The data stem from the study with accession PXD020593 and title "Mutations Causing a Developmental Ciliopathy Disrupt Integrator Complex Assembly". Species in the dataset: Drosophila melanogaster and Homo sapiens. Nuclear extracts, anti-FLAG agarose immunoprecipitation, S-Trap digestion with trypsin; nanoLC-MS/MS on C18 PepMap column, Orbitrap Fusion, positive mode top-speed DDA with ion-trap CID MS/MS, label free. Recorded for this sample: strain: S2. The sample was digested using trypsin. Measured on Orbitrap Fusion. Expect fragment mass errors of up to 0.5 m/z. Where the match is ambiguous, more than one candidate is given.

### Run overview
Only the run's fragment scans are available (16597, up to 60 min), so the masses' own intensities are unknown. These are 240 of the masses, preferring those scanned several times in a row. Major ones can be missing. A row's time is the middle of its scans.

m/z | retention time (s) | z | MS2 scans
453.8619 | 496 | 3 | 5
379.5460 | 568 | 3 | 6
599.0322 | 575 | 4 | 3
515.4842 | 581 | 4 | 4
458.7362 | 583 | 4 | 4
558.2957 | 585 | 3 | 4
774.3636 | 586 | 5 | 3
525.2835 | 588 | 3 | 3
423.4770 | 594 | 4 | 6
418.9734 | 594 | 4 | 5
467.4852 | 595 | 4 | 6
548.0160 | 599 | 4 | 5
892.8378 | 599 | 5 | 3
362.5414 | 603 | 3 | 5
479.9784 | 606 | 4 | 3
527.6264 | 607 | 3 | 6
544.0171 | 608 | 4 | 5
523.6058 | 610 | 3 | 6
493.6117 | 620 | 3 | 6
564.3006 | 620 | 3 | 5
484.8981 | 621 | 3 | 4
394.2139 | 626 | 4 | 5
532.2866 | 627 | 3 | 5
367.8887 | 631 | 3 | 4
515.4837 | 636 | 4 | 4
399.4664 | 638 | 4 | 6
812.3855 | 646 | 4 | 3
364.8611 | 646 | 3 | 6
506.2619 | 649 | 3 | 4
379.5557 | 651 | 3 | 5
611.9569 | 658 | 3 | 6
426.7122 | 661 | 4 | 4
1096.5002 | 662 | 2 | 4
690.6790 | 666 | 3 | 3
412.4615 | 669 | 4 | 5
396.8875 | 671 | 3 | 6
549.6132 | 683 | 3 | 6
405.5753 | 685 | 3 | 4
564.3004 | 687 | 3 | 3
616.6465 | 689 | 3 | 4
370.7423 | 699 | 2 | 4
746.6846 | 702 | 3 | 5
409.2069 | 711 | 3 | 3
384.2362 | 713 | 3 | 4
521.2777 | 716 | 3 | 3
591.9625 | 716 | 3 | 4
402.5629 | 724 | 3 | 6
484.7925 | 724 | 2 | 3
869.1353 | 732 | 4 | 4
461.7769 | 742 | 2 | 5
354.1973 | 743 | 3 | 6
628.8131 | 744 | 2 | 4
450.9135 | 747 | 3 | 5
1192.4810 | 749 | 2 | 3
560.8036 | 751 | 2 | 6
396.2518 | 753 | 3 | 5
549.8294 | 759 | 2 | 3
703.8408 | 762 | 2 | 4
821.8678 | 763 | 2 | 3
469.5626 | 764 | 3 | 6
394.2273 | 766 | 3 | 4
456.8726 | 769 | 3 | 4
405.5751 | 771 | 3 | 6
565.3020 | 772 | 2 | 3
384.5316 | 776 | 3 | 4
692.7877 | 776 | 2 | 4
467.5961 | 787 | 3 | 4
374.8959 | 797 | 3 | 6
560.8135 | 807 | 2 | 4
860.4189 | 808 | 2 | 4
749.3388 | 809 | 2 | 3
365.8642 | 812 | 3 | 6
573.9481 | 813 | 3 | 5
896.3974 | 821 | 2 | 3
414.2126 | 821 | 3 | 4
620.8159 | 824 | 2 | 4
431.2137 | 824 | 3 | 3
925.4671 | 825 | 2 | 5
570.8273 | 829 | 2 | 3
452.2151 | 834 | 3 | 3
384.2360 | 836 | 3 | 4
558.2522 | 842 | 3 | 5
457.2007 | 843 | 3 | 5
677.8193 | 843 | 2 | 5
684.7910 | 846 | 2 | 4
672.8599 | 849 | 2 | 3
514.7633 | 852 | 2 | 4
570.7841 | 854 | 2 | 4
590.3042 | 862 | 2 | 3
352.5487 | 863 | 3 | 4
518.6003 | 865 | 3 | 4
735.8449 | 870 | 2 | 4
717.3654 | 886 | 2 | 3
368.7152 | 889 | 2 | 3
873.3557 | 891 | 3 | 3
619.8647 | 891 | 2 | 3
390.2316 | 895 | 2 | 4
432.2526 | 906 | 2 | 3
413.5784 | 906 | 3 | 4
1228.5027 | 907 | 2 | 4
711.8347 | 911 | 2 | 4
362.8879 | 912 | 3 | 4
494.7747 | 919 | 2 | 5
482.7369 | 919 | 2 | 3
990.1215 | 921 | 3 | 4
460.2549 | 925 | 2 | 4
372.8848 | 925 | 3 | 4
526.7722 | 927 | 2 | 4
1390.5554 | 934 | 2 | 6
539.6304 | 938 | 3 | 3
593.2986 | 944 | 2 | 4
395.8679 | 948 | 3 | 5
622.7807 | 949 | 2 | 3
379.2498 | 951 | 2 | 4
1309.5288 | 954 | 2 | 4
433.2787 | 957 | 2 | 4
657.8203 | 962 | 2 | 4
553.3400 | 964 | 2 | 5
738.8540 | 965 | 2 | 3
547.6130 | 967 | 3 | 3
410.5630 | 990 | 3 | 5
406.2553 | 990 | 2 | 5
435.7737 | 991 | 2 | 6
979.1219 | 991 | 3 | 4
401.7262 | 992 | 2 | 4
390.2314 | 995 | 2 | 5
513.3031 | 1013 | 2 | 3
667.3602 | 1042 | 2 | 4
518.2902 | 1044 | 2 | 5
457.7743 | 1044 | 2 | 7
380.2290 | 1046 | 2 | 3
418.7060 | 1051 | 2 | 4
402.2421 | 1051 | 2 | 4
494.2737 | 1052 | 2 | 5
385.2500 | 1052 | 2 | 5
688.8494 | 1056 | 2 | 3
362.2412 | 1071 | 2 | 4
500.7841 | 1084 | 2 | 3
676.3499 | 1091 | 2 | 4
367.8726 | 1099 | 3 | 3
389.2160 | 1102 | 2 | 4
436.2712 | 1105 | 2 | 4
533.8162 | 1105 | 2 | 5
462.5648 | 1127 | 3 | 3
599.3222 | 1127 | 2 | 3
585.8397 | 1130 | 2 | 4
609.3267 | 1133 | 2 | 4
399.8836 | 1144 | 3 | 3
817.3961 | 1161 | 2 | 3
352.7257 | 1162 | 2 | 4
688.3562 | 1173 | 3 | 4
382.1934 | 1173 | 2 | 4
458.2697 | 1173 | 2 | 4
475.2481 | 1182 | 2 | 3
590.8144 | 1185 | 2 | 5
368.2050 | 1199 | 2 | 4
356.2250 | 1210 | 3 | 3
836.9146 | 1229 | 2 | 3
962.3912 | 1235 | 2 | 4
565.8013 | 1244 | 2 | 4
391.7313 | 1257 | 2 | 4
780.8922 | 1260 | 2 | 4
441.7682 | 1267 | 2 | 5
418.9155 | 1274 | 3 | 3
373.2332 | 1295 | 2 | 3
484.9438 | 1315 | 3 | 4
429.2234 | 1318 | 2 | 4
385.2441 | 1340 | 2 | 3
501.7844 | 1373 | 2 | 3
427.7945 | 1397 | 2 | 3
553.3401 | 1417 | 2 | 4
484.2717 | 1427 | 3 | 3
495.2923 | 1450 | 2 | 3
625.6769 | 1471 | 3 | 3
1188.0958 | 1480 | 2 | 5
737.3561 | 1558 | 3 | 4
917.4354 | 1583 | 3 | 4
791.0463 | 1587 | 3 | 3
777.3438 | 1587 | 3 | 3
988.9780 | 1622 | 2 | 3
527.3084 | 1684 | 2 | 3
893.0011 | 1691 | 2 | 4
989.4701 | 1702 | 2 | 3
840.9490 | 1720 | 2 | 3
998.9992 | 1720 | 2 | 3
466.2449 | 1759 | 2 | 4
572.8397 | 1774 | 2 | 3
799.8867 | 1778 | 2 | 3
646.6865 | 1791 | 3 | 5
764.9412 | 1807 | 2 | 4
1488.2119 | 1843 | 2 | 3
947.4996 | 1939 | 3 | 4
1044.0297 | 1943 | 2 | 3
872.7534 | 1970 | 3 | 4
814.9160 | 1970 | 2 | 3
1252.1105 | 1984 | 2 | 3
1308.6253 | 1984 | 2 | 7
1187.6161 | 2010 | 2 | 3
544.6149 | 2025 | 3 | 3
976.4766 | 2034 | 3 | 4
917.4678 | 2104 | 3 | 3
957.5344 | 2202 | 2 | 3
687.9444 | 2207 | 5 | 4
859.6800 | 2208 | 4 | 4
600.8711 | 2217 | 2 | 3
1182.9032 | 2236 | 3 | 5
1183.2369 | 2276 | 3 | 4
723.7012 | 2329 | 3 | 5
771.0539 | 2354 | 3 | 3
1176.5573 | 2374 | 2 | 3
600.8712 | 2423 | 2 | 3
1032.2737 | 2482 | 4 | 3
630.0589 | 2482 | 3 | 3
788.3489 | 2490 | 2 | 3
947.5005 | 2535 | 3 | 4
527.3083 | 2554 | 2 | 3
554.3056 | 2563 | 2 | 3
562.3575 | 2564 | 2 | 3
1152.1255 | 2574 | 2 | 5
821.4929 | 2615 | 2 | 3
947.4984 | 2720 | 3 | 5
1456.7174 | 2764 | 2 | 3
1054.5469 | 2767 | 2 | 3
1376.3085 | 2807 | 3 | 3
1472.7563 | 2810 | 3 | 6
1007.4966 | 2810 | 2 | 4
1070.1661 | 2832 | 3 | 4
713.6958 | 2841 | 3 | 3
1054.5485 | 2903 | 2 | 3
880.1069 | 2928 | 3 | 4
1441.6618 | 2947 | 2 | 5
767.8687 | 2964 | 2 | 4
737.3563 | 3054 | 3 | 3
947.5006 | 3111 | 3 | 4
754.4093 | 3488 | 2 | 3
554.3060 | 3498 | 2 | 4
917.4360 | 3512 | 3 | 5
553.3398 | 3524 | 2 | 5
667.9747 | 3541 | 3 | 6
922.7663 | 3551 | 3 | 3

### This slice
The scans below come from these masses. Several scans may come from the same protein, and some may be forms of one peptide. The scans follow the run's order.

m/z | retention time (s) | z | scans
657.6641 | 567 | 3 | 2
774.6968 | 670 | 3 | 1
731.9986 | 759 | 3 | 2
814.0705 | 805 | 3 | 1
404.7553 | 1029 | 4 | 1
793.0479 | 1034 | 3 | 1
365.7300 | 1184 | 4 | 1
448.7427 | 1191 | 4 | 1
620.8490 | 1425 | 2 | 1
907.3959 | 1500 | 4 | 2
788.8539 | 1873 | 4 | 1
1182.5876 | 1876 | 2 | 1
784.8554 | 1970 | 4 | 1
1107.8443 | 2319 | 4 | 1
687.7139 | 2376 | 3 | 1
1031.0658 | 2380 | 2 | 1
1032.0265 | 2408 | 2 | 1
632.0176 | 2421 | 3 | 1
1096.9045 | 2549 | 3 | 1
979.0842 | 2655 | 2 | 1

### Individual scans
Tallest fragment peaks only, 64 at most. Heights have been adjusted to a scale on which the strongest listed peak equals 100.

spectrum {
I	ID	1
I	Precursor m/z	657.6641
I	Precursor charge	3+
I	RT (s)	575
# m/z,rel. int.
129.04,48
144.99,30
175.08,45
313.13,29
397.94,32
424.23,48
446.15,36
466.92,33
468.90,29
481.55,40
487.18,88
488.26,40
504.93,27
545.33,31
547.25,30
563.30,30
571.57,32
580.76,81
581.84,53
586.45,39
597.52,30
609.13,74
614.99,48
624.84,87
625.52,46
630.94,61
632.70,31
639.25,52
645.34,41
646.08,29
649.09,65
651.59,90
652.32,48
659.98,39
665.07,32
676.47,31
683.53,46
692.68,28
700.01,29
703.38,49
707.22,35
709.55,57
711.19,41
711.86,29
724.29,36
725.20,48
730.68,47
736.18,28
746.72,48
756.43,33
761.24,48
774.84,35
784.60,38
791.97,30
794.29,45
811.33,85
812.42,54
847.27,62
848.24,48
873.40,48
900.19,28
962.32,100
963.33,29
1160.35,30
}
Best match: KPAAQEVSPTN(+0.98)GSSEPSKR
Estimated probability: 0.40
Competing matches: something unlisted 0.60
From: H/ACA ribonucleoprotein complex subunit 4 (Nop60B, O44081), if the peptide is right
Annotation:
175.08 y1
313.13 b6++
481.55 y9++
487.18 y4
504.93 b10++
580.76 y11++
651.59 precursor-H2O+++
703.38 y6
724.29 b7
811.33 b8
812.42 b8 iso1
847.27 y8
873.40 y17++
962.32 y9
963.33 y9 iso1
1160.35 y11

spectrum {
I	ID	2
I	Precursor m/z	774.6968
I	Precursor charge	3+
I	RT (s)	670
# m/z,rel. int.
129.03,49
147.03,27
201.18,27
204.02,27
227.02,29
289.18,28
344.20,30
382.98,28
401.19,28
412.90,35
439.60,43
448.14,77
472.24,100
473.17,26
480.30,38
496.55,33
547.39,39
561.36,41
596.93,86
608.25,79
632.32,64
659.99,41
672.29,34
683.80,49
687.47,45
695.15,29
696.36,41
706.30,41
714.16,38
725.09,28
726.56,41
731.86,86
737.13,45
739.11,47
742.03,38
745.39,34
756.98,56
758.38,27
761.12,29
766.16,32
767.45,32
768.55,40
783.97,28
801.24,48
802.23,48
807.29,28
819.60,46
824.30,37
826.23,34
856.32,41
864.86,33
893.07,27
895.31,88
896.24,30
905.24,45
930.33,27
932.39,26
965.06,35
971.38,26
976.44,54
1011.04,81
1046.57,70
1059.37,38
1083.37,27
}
Best match: KHKGDEEAPEAAEEEAEPVEK
Estimated probability: 0.99
Competing matches: none found
From: H/ACA ribonucleoprotein complex subunit 4 (Nop60B, O44081)
Annotation:
129.03 y1-H2O
147.03 y1
401.19 y7++
412.90 b7++
448.14 b8++
472.24 y4
473.17 y4 iso1
561.36 b10++
596.93 b11++
632.32 b12++
672.29 y6
695.15 b6
714.16 y13++
761.12 b14++
801.24 y7
807.29 b7-NH3
824.30 b7
826.23 b15++
895.31 b8
896.24 b8 iso1
930.33 y8
965.06 y18++
1059.37 y9

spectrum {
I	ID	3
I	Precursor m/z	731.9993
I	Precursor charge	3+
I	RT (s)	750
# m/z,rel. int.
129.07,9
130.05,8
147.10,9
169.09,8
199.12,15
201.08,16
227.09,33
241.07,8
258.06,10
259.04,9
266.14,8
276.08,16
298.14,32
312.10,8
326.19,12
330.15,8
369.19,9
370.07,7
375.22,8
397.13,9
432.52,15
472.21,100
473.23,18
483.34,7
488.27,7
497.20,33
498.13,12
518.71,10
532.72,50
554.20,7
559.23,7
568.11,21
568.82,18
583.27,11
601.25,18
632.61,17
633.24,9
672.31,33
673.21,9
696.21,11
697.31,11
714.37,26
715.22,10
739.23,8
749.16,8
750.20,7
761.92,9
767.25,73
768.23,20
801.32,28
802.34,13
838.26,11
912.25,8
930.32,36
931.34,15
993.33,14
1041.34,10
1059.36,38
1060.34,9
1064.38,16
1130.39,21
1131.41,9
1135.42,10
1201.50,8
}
Compared with scan 2, this peptide measures about 128.09 Da lighter. Recurring here: that scan's y1, y4, y6, y7, y8, y9 and y13++. Shifted by that mass, divided by the ion's charge: scan 2's b7 to 696.21 (b6 here), b8 to 767.25 (b7 here), b10++ to 497.20 (b9++ here), b11++ to 532.72 (b10++ here), b12++ to 568.11 (b11++ here).
Best match: HKGDEEAPEAAEEEAEPVEK
Estimated probability: 0.99
Competing matches: none found
From: H/ACA ribonucleoprotein complex subunit 4 (Nop60B, O44081)
Annotation:
129.07 y1-H2O
147.10 y1
258.06 y2-H2O
266.14 b2
276.08 y2
375.22 y3
472.21 y4
473.23 y4 iso1
497.20 b9++
532.72 b10++
559.23 b11-H2O++
568.11 b11++
583.27 y5-H2O
601.25 y5
632.61 b12++
672.31 y6
673.21 y6 iso1
696.21 b6
697.31 b13++
714.37 y13++
739.23 a7
749.16 b7-H2O
761.92 b14++
767.25 b7
768.23 b7 iso1
801.32 y7
802.34 y7 iso1
930.32 y8
931.34 y8 iso1
993.33 b9
1059.36 y9
1060.34 y9 iso1
1064.38 b10
1130.39 y10
1131.41 y10 iso1
1135.42 b11
1201.50 y11

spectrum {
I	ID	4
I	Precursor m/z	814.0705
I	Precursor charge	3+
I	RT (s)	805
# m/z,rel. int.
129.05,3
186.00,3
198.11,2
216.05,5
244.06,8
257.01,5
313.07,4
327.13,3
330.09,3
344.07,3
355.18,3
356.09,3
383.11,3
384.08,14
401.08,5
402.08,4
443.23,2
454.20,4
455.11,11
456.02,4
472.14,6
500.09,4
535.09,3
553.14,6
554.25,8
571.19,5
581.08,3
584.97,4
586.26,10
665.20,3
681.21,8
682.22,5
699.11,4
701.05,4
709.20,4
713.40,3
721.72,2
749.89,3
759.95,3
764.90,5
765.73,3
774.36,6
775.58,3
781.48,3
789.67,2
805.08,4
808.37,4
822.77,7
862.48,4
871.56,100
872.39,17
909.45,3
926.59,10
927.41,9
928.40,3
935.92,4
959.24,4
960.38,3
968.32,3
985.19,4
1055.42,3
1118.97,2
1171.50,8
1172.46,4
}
Best match: QSNAAVQPPSSTTPNSVSGKEEPK
Estimated probability: 0.99
Competing matches: none found
From: Polyhomeotic-proximal chromatin protein (ph-p, P39769)
Annotation:
129.05 y1-H2O
198.11 b2-H2O
216.05 b2
244.06 y2
313.07 b3-NH3
330.09 b3
344.07 y6++
355.18 y3-H2O
383.11 b4-H2O
384.08 b4-NH3
401.08 b4
454.20 b5-H2O
455.11 b5-NH3
456.02 b5-NH3 iso1
472.14 b5
571.19 b6
586.26 y11++
681.21 b7-H2O
871.56 y17++
926.59 y18-H2O++
1171.50 y11
1172.46 y11 iso1

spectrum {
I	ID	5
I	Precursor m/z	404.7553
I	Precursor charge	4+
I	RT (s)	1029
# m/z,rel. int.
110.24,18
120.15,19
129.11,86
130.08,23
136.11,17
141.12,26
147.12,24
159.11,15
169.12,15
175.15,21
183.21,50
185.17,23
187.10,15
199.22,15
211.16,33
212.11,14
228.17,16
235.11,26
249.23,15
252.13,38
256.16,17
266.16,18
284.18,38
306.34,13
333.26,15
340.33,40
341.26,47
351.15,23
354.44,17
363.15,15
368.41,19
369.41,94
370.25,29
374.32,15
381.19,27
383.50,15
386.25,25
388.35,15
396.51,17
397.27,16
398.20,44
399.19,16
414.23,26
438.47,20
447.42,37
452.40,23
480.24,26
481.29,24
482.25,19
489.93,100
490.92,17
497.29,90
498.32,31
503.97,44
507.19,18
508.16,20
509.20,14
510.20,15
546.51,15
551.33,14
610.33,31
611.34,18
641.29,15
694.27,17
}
Best match: RVIKPLEGLLVNHK
Estimated probability: 0.99
Competing matches: none found
From: H/ACA ribonucleoprotein complex subunit 4 (Nop60B, O44081)
Annotation:
129.11 a1 or y1-H2O
147.12 y1
185.17 b3++
228.17 a2
249.23 b4++ or y4++
256.16 b2
266.16 y2-H2O
284.18 y2
341.26 a3
354.44 b6++
369.41 b3
370.25 b3 iso1
381.19 y3-NH3
398.20 y3
399.19 y3 iso1
447.42 b8++
480.24 y4-NH3 or b4-NH3
497.29 y4
498.32 y4 iso1
503.97 b9++
610.33 y5

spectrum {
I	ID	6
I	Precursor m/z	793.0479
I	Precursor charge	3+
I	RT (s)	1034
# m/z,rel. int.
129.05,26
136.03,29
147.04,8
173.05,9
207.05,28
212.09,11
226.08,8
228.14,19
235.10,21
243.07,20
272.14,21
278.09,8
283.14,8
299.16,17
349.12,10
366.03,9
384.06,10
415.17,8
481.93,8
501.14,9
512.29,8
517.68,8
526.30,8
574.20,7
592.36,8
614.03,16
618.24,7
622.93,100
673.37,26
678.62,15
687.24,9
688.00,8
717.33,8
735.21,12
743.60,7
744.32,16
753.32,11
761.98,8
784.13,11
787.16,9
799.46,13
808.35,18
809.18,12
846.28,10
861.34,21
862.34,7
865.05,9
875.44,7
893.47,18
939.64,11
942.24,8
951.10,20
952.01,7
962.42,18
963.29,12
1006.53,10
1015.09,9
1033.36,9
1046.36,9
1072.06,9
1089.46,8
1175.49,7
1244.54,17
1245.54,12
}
Best match: AYNQDGLELEPNATGSSETKPR
Estimated probability: 0.99
Competing matches: none found
From: GH16429p (RagC-D, Q7K519)
Annotation:
136.03 Imm-Y
207.05 a2
235.10 b2
272.14 y2
349.12 b3
481.93 y9++
501.14 y4
517.68 y10++
592.36 b5
622.93 y12++
687.24 y13++
717.33 y6
744.32 b7-H2O or y14++
799.46 y15-H2O++
808.35 y15++
861.34 y8
862.34 y8 iso1
865.05 y16++
893.47 y17++
951.10 y18++
962.42 y9
963.29 y9 iso1
1015.09 y19++
1033.36 y10
1072.06 y20++
1244.54 y12
1245.54 y12 iso1

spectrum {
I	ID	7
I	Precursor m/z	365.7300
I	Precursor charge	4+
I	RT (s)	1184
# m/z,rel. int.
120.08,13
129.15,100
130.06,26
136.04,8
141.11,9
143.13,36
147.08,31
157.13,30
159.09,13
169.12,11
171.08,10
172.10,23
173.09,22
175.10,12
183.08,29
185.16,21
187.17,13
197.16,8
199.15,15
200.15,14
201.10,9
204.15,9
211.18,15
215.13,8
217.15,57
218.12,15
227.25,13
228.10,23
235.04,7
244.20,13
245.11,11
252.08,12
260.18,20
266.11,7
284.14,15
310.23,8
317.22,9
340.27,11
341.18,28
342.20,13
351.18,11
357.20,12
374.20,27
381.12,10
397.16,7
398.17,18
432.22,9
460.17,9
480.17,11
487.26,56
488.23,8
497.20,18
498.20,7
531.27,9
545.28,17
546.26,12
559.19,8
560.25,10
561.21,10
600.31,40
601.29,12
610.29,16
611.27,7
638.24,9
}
Against scan 5, the neutral mass is about 156.10 Da lighter. The peaks in common include that scan's y1, y2, y3, y4 and y5.
Best match: VIKPLEGLLVNHK
Estimated probability: 0.99
Competing matches: none found
From: H/ACA ribonucleoprotein complex subunit 4 (Nop60B, O44081)
Annotation:
129.15 y1-H2O
147.08 y1
171.08 b3++
266.11 y2-H2O
284.14 y2
341.18 b3
381.12 y3-NH3
398.17 y3
480.17 y4-NH3
497.20 y4
498.20 y4 iso1
560.25 y10++
610.29 y5
611.27 y5 iso1

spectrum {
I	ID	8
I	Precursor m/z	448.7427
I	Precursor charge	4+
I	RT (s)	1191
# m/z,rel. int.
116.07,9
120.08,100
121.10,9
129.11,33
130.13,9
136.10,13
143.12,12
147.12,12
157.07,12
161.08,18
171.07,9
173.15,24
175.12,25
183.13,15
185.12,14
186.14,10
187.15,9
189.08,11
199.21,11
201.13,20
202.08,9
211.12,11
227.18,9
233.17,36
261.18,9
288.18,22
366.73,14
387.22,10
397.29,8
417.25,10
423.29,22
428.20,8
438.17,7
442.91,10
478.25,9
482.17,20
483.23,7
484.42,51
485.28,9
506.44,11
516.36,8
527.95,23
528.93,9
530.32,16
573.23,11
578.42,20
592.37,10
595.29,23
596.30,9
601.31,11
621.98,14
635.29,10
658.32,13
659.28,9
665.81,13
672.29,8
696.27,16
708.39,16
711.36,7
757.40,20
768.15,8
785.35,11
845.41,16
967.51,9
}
Best match: FLSNEEQVHLIGHLR
Estimated probability: 0.99
Competing matches: none found
From: Uncharacterized protein CG7065 (CG7065, Q7YZA2)
Annotation:
120.08 Imm-F
157.07 y1-H2O
175.12 y1
233.17 a2
261.18 b2
288.18 y2
423.29 y7++
438.17 y11-H2O+++
482.17 y4
483.23 y4 iso1
573.23 b5-H2O
595.29 y5
596.30 y5 iso1
601.31 y10++
665.81 y11++
708.39 y6
845.41 y7

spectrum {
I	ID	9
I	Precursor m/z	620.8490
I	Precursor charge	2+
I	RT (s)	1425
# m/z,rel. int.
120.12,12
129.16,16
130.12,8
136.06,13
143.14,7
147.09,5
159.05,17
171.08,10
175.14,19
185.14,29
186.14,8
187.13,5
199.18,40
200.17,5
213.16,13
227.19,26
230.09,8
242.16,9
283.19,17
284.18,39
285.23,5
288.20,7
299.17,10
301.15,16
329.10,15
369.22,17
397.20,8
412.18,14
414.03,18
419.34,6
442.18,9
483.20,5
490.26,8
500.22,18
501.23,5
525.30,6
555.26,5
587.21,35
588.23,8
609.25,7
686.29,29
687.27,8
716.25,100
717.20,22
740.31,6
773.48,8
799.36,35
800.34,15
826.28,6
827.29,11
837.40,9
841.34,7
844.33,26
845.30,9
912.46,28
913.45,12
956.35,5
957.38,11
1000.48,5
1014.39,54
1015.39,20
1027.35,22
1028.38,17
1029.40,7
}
Best match: ILGLQPESLDR
Estimated probability: 0.99
Competing matches: none found
From: RNA helicase (fs(1)Yb, A0A075BHV8)
Annotation:
175.14 y1
199.18 a2
227.19 b2
284.18 b3
369.22 a4
397.20 b4
490.26 y4
525.30 b5
555.26 y10-H2O++
716.25 y6
717.20 y6 iso1
826.28 y7-H2O
827.29 y7-NH3
844.33 y7
845.30 y7 iso1
957.38 y8
1014.39 y9
1015.39 y9 iso1

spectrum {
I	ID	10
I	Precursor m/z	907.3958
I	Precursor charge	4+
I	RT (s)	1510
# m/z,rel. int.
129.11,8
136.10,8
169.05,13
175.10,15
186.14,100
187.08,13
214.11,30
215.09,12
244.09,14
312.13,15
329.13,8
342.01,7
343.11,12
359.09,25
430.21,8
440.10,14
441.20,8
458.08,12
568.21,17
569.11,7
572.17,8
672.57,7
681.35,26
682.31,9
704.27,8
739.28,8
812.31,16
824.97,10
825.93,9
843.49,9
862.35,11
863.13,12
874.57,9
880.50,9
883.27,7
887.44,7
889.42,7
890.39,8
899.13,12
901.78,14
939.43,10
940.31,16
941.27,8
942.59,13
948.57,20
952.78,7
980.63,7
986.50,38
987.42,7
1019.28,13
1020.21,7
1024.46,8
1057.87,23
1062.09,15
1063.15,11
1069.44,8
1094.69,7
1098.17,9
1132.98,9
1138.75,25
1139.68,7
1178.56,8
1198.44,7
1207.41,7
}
Best match: no peptide assigned

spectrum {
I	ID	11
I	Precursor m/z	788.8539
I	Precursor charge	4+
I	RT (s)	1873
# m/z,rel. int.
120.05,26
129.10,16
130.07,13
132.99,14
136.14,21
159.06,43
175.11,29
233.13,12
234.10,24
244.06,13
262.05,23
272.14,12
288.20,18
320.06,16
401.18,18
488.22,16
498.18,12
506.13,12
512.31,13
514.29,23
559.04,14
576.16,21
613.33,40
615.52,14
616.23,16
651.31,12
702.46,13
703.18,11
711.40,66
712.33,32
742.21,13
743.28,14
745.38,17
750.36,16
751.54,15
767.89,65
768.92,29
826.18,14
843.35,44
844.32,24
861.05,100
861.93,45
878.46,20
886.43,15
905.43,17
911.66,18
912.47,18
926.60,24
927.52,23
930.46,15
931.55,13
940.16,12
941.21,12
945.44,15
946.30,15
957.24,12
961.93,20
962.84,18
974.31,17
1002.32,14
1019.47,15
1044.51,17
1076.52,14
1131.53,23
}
Best match: DGM(+15.99)VTMHDVLDAMWLYENHKDESMLR
Estimated probability: 0.95
Competing matches: DGMVTM(+15.99)HDVLDAMWLYENHKDESMLR 0.05
The peaks do not settle the modification site.
From: H/ACA ribonucleoprotein complex subunit 4 (Nop60B, O44081)
Annotation (first sequence):
136.14 Imm-Y
159.06 Imm-W
175.11 y1
288.20 y2
320.06 b3
401.18 b4-H2O or y3-H2O
488.22 y4-H2O
506.13 y4
651.31 b6 or b12++
711.40 y11++
750.36 y6
767.89 y12++
861.05 y13++
878.46 y7
926.60 y14++
945.44 y23+++
961.93 y15++
1002.32 b9
1019.47 y16++

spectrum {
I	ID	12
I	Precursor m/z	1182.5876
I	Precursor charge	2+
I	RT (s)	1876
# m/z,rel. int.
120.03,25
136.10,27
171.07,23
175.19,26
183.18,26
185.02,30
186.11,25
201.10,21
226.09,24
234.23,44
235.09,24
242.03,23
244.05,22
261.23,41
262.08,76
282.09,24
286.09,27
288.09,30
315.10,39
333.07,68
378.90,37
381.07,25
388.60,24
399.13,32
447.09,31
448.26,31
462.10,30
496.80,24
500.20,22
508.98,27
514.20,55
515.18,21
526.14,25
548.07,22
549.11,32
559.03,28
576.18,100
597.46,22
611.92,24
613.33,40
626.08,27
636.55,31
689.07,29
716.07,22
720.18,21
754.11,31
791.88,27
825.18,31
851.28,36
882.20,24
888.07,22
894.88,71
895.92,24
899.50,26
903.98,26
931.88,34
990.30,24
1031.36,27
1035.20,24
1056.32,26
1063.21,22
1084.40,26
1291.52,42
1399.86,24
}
Best match: NFANEPAVMVC(+57.02)SNSTEVLLLR
Estimated probability: 0.90
Competing matches: none found
From: RNA helicase (fs(1)Yb, A0A075BHV8)
Annotation:
120.03 Imm-F
244.05 b2-H2O
262.08 b2
288.09 y2
315.10 b3-H2O
333.07 b3
447.09 b4
514.20 y4
515.18 y4 iso1
548.07 a5
559.03 b5-NH3
576.18 b5
613.33 y5
894.88 y16++
1056.32 b10-NH3
1291.52 y11

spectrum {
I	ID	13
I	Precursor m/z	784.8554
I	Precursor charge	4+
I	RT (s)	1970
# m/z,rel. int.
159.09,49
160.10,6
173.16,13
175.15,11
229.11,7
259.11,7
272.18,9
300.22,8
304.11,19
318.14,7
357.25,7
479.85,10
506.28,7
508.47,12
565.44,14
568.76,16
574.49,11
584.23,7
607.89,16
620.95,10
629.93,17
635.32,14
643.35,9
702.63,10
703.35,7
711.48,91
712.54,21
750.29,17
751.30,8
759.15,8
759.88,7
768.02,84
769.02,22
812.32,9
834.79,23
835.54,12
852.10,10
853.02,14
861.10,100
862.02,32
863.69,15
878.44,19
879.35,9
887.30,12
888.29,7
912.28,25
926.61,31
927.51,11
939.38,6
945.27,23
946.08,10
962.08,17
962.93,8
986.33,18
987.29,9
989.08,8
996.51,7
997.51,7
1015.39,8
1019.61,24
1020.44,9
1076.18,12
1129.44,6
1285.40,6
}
Compared with scan 11, this peptide measures about 15.99 Da lighter. Recurring here: that scan's y7, y11++, y12++, y13++, y14++, y15++, y16++ and y23+++. Moved by the same mass: that scan's b3 to 304.11, b9 to 986.33.
Best match: DGMVTMHDVLDAMWLYENHKDESMLR
Estimated probability: 0.99
Competing matches: none found
From: H/ACA ribonucleoprotein complex subunit 4 (Nop60B, O44081)
Annotation:
159.09 Imm-W
173.16 b2
175.15 y1
304.11 b3
506.28 y4
508.47 y8++
565.44 y9++
574.49 y13+++
607.89 b11++
629.93 y10++
635.32 y5 or b6
643.35 b12++
711.48 y11++
750.29 y6
751.30 y6 iso1
768.02 y12++
834.79 y20+++ or b21+++
852.10 y13-H2O++
861.10 y13++
878.44 y7
879.35 y7 iso1
887.30 b8
888.29 b8 iso1
912.28 y22+++
926.61 y14++
945.27 y23+++
962.08 y15++
986.33 b9
987.29 b9 iso1
989.08 y24+++
1015.39 y8
1019.61 y16++
1076.18 y17++
1129.44 y9
1285.40 b12

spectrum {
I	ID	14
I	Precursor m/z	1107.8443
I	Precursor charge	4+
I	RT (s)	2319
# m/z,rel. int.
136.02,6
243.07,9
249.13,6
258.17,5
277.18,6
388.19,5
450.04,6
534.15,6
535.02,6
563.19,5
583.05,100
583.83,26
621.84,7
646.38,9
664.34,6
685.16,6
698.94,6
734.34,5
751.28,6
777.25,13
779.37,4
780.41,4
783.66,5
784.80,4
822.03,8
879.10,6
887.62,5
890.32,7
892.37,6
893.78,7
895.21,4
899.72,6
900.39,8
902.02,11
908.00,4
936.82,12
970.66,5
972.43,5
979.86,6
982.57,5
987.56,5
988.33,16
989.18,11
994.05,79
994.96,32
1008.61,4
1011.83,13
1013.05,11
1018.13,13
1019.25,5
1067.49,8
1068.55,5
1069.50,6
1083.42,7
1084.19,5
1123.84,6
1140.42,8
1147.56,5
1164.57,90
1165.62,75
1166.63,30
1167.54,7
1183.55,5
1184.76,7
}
Best match: no peptide assigned

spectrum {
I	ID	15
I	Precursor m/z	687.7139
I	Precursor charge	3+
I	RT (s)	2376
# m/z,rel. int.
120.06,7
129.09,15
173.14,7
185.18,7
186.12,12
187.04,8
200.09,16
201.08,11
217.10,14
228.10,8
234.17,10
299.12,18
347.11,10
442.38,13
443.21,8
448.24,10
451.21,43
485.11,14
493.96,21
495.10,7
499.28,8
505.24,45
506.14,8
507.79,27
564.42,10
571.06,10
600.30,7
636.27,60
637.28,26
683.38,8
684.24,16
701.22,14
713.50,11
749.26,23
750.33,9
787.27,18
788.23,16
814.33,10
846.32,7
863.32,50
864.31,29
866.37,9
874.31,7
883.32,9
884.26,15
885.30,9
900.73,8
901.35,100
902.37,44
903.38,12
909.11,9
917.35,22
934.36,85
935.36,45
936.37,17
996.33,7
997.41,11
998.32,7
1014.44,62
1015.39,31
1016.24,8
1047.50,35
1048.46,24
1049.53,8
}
Best match: ISLKDTENIIANLMGTLSK
Estimated probability: 0.99
Competing matches: none found
From: Uncharacterized protein CG7065 (CG7065, Q7YZA2)
Annotation:
129.09 y1-H2O
173.14 a2
234.17 y2
347.11 y3
448.24 y4
451.21 b8++
505.24 y5
506.14 y5 iso1
507.79 b9++
564.42 b10++
600.30 b11++
636.27 y6
637.28 y6 iso1
713.50 b13++
749.26 y7
750.33 y7 iso1
787.27 b7
846.32 y8-NH3
863.32 y8
864.31 y8 iso1
874.31 y16++
883.32 b8-H2O
901.35 b8
902.37 b8 iso1
917.35 y9-NH3
934.36 y9
935.36 y9 iso1
997.41 b9-NH3
998.32 b9-NH3 iso1
1014.44 b9
1015.39 b9 iso1
1047.50 y10
1048.46 y10 iso1

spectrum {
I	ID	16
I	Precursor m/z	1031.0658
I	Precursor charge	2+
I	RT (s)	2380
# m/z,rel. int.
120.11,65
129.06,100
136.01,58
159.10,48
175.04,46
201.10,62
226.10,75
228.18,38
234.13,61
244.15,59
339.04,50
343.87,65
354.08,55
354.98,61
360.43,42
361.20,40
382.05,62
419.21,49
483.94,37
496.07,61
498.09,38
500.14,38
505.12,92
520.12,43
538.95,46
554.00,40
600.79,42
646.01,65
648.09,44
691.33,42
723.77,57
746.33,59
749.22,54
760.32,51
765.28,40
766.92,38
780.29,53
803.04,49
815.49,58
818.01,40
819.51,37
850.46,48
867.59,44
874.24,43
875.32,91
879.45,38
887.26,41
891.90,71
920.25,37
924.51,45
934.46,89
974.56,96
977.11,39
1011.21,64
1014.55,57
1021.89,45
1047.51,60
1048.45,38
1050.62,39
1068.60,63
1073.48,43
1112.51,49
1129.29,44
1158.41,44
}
Same neutral mass as scan 15, at another charge and at about the same time. The peaks in common include scan 15's b9, y2, y9 and y10.
Best match: ISLKDTENIIANLMGTLSK
Estimated probability: 0.90
Competing matches: none found
From: Uncharacterized protein CG7065 (CG7065, Q7YZA2)
Annotation:
129.06 y1-H2O
201.10 b2
234.13 y2
934.46 y9
974.56 y18++
1014.55 b9
1021.89 precursor-H2O++
1047.51 y10
1048.45 y10 iso1

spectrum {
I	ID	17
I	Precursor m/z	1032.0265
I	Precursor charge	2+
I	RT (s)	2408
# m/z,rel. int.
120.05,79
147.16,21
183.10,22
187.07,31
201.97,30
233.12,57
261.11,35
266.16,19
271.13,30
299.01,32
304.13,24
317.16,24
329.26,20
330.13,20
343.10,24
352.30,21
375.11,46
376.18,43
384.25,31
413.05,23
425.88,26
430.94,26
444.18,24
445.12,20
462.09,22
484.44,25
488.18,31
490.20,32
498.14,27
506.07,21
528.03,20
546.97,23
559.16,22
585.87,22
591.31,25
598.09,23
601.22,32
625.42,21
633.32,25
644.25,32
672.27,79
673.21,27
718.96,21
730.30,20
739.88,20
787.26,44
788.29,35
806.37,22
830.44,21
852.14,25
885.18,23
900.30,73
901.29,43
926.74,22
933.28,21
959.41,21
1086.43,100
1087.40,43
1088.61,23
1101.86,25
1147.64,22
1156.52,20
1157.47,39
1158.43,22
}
Best match: FLDNSIDTAWLDALIAER
Estimated probability: 0.99
Competing matches: none found
From: Acetyl-CoA carboxylase, isoform A (Acc, A1Z784)
Annotation:
233.12 a2
261.11 b2
304.13 y2
375.11 y3
462.09 a4
488.18 y4
490.20 b4
559.16 b5-H2O
601.22 y5
672.27 y6
900.30 y8
901.29 y8 iso1
959.41 b9-H2O
1086.43 y9
1087.40 y9 iso1
1157.47 y10
1158.43 y10 iso1

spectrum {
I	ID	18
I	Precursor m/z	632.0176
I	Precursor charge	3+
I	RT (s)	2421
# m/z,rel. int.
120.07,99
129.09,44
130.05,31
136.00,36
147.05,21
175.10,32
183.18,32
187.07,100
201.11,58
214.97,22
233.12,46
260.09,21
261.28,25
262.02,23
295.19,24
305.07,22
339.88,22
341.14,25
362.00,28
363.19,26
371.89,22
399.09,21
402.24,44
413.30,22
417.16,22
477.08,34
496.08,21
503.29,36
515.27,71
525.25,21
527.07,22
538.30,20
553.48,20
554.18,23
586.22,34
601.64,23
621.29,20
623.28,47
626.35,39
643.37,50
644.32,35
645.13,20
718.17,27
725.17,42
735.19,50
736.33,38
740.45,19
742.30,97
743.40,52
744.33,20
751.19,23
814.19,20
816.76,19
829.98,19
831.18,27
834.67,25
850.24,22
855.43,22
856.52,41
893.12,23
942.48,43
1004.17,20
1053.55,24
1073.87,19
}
Best match: DVFFLTTQSIVQLVQR
Estimated probability: 0.99
Competing matches: none found
From: Acetyl-CoA carboxylase, isoform A (Acc, A1Z784)
Annotation:
120.07 Imm-F
175.10 y1
187.07 a2
214.97 b2
371.89 y6++
402.24 y3
477.08 b8++
515.27 y4
586.22 y10++
643.37 y5
742.30 y6
743.40 y6 iso1
855.43 y7
942.48 y8
1053.55 y9-NH3

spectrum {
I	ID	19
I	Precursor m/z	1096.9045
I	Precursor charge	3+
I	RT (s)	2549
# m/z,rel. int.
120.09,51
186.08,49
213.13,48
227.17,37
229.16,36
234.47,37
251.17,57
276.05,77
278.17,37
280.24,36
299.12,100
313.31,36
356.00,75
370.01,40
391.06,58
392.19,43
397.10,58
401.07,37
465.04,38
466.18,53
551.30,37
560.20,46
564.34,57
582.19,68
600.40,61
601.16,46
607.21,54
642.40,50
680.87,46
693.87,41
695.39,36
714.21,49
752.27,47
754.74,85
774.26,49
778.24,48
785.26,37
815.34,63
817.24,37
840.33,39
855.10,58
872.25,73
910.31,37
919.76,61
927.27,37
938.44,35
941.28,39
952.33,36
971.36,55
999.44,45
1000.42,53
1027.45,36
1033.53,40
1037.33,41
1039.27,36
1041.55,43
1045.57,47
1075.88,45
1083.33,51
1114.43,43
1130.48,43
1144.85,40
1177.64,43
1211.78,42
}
Best match: LANALVLNGYNNVSTGDMNNLLHMLTLLMK at M+1
Estimated probability: 0.65
Competing matches: something unlisted 0.35
From: Uncharacterized protein CG7065 (CG7065, Q7YZA2), if the peptide is right
Annotation:
278.17 y2
299.12 b3
370.01 b4
391.06 y3
582.19 b6
695.39 b7
872.25 y15++
1130.48 y20++
1211.78 y21++

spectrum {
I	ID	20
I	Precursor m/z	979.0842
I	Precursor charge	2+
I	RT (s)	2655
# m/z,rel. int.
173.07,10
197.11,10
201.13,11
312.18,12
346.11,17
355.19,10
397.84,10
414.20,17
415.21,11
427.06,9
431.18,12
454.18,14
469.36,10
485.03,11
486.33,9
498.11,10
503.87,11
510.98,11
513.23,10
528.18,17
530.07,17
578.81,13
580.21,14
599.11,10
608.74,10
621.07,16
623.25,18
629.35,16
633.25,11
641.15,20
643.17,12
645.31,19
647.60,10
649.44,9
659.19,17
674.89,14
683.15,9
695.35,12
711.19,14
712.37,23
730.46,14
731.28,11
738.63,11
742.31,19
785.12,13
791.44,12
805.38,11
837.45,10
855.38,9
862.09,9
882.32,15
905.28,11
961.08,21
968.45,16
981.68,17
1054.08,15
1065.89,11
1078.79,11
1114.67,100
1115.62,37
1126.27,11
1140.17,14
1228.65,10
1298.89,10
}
Best match: SISEELALPILASFLLIK
Estimated probability: 0.90
Competing matches: none found
From: Serine/threonine-protein kinase ATM (tefu, Q5EAK6)
Annotation:
173.07 a2
201.13 b2
355.19 y3-H2O
469.36 y4-NH3
486.33 y4
528.18 b5-H2O
633.25 y5
659.19 b6
712.37 b7-H2O
730.46 b7
791.44 y7
1114.67 y10
1115.62 y10 iso1
1298.89 y12

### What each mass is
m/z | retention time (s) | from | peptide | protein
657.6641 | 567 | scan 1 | KPAAQEVSPTN(+0.98)GSSEPSKR (only a guess) | Nop60B, if the peptide is right
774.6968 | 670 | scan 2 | KHKGDEEAPEAAEEEAEPVEK | Nop60B
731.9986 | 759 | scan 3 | HKGDEEAPEAAEEEAEPVEK | Nop60B
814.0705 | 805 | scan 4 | QSNAAVQPPSSTTPNSVSGKEEPK | ph-p
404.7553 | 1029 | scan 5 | RVIKPLEGLLVNHK | Nop60B
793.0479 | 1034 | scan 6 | AYNQDGLELEPNATGSSETKPR | RagC-D
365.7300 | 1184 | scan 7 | VIKPLEGLLVNHK | Nop60B
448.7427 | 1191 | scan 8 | FLSNEEQVHLIGHLR | CG7065
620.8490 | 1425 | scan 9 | ILGLQPESLDR | fs(1)Yb
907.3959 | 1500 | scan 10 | unknown | -
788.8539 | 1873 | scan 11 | DGM(+15.99)VTMHDVLDAMWLYENHKDESMLR (site uncertain) | Nop60B
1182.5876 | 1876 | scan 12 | NFANEPAVMVC(+57.02)SNSTEVLLLR | fs(1)Yb
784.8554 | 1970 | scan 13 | DGMVTMHDVLDAMWLYENHKDESMLR | Nop60B
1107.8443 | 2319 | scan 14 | unknown | -
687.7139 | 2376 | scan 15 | ISLKDTENIIANLMGTLSK | CG7065
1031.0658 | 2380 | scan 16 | ISLKDTENIIANLMGTLSK | CG7065
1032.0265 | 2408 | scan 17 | FLDNSIDTAWLDALIAER | Acc
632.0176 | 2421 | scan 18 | DVFFLTTQSIVQLVQR | Acc
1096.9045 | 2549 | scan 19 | LANALVLNGYNNVSTGDMNNLLHMLTLLMK at M+1 (uncertain) | CG7065, if the peptide is right
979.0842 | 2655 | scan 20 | SISEELALPILASFLLIK | tefu

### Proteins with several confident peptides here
- Scans 2, 3, 5, 7, 11 and 13: 5 peptides of H/ACA ribonucleoprotein complex subunit 4 (Nop60B, O44081). These scans cover residues 256-295 and 469-489 of its 508 residues. Scan 1 may belong here too.
- Scans 8, 15 and 16: 2 peptides of Uncharacterized protein CG7065 (CG7065, Q7YZA2). These scans cover residues 850-864 and 1043-1061 of its 1231 residues. Scan 19 may belong here too.
- Scans 9 and 12: 2 peptides of RNA helicase (fs(1)Yb, A0A075BHV8). These scans cover residues 635-655 and 952-962 of its 1046 residues.
- Scans 17 and 18: 2 peptides of Acetyl-CoA carboxylase, isoform A (Acc, A1Z784). These scans cover residues 740-757 and 1095-1110 of its 2482 residues.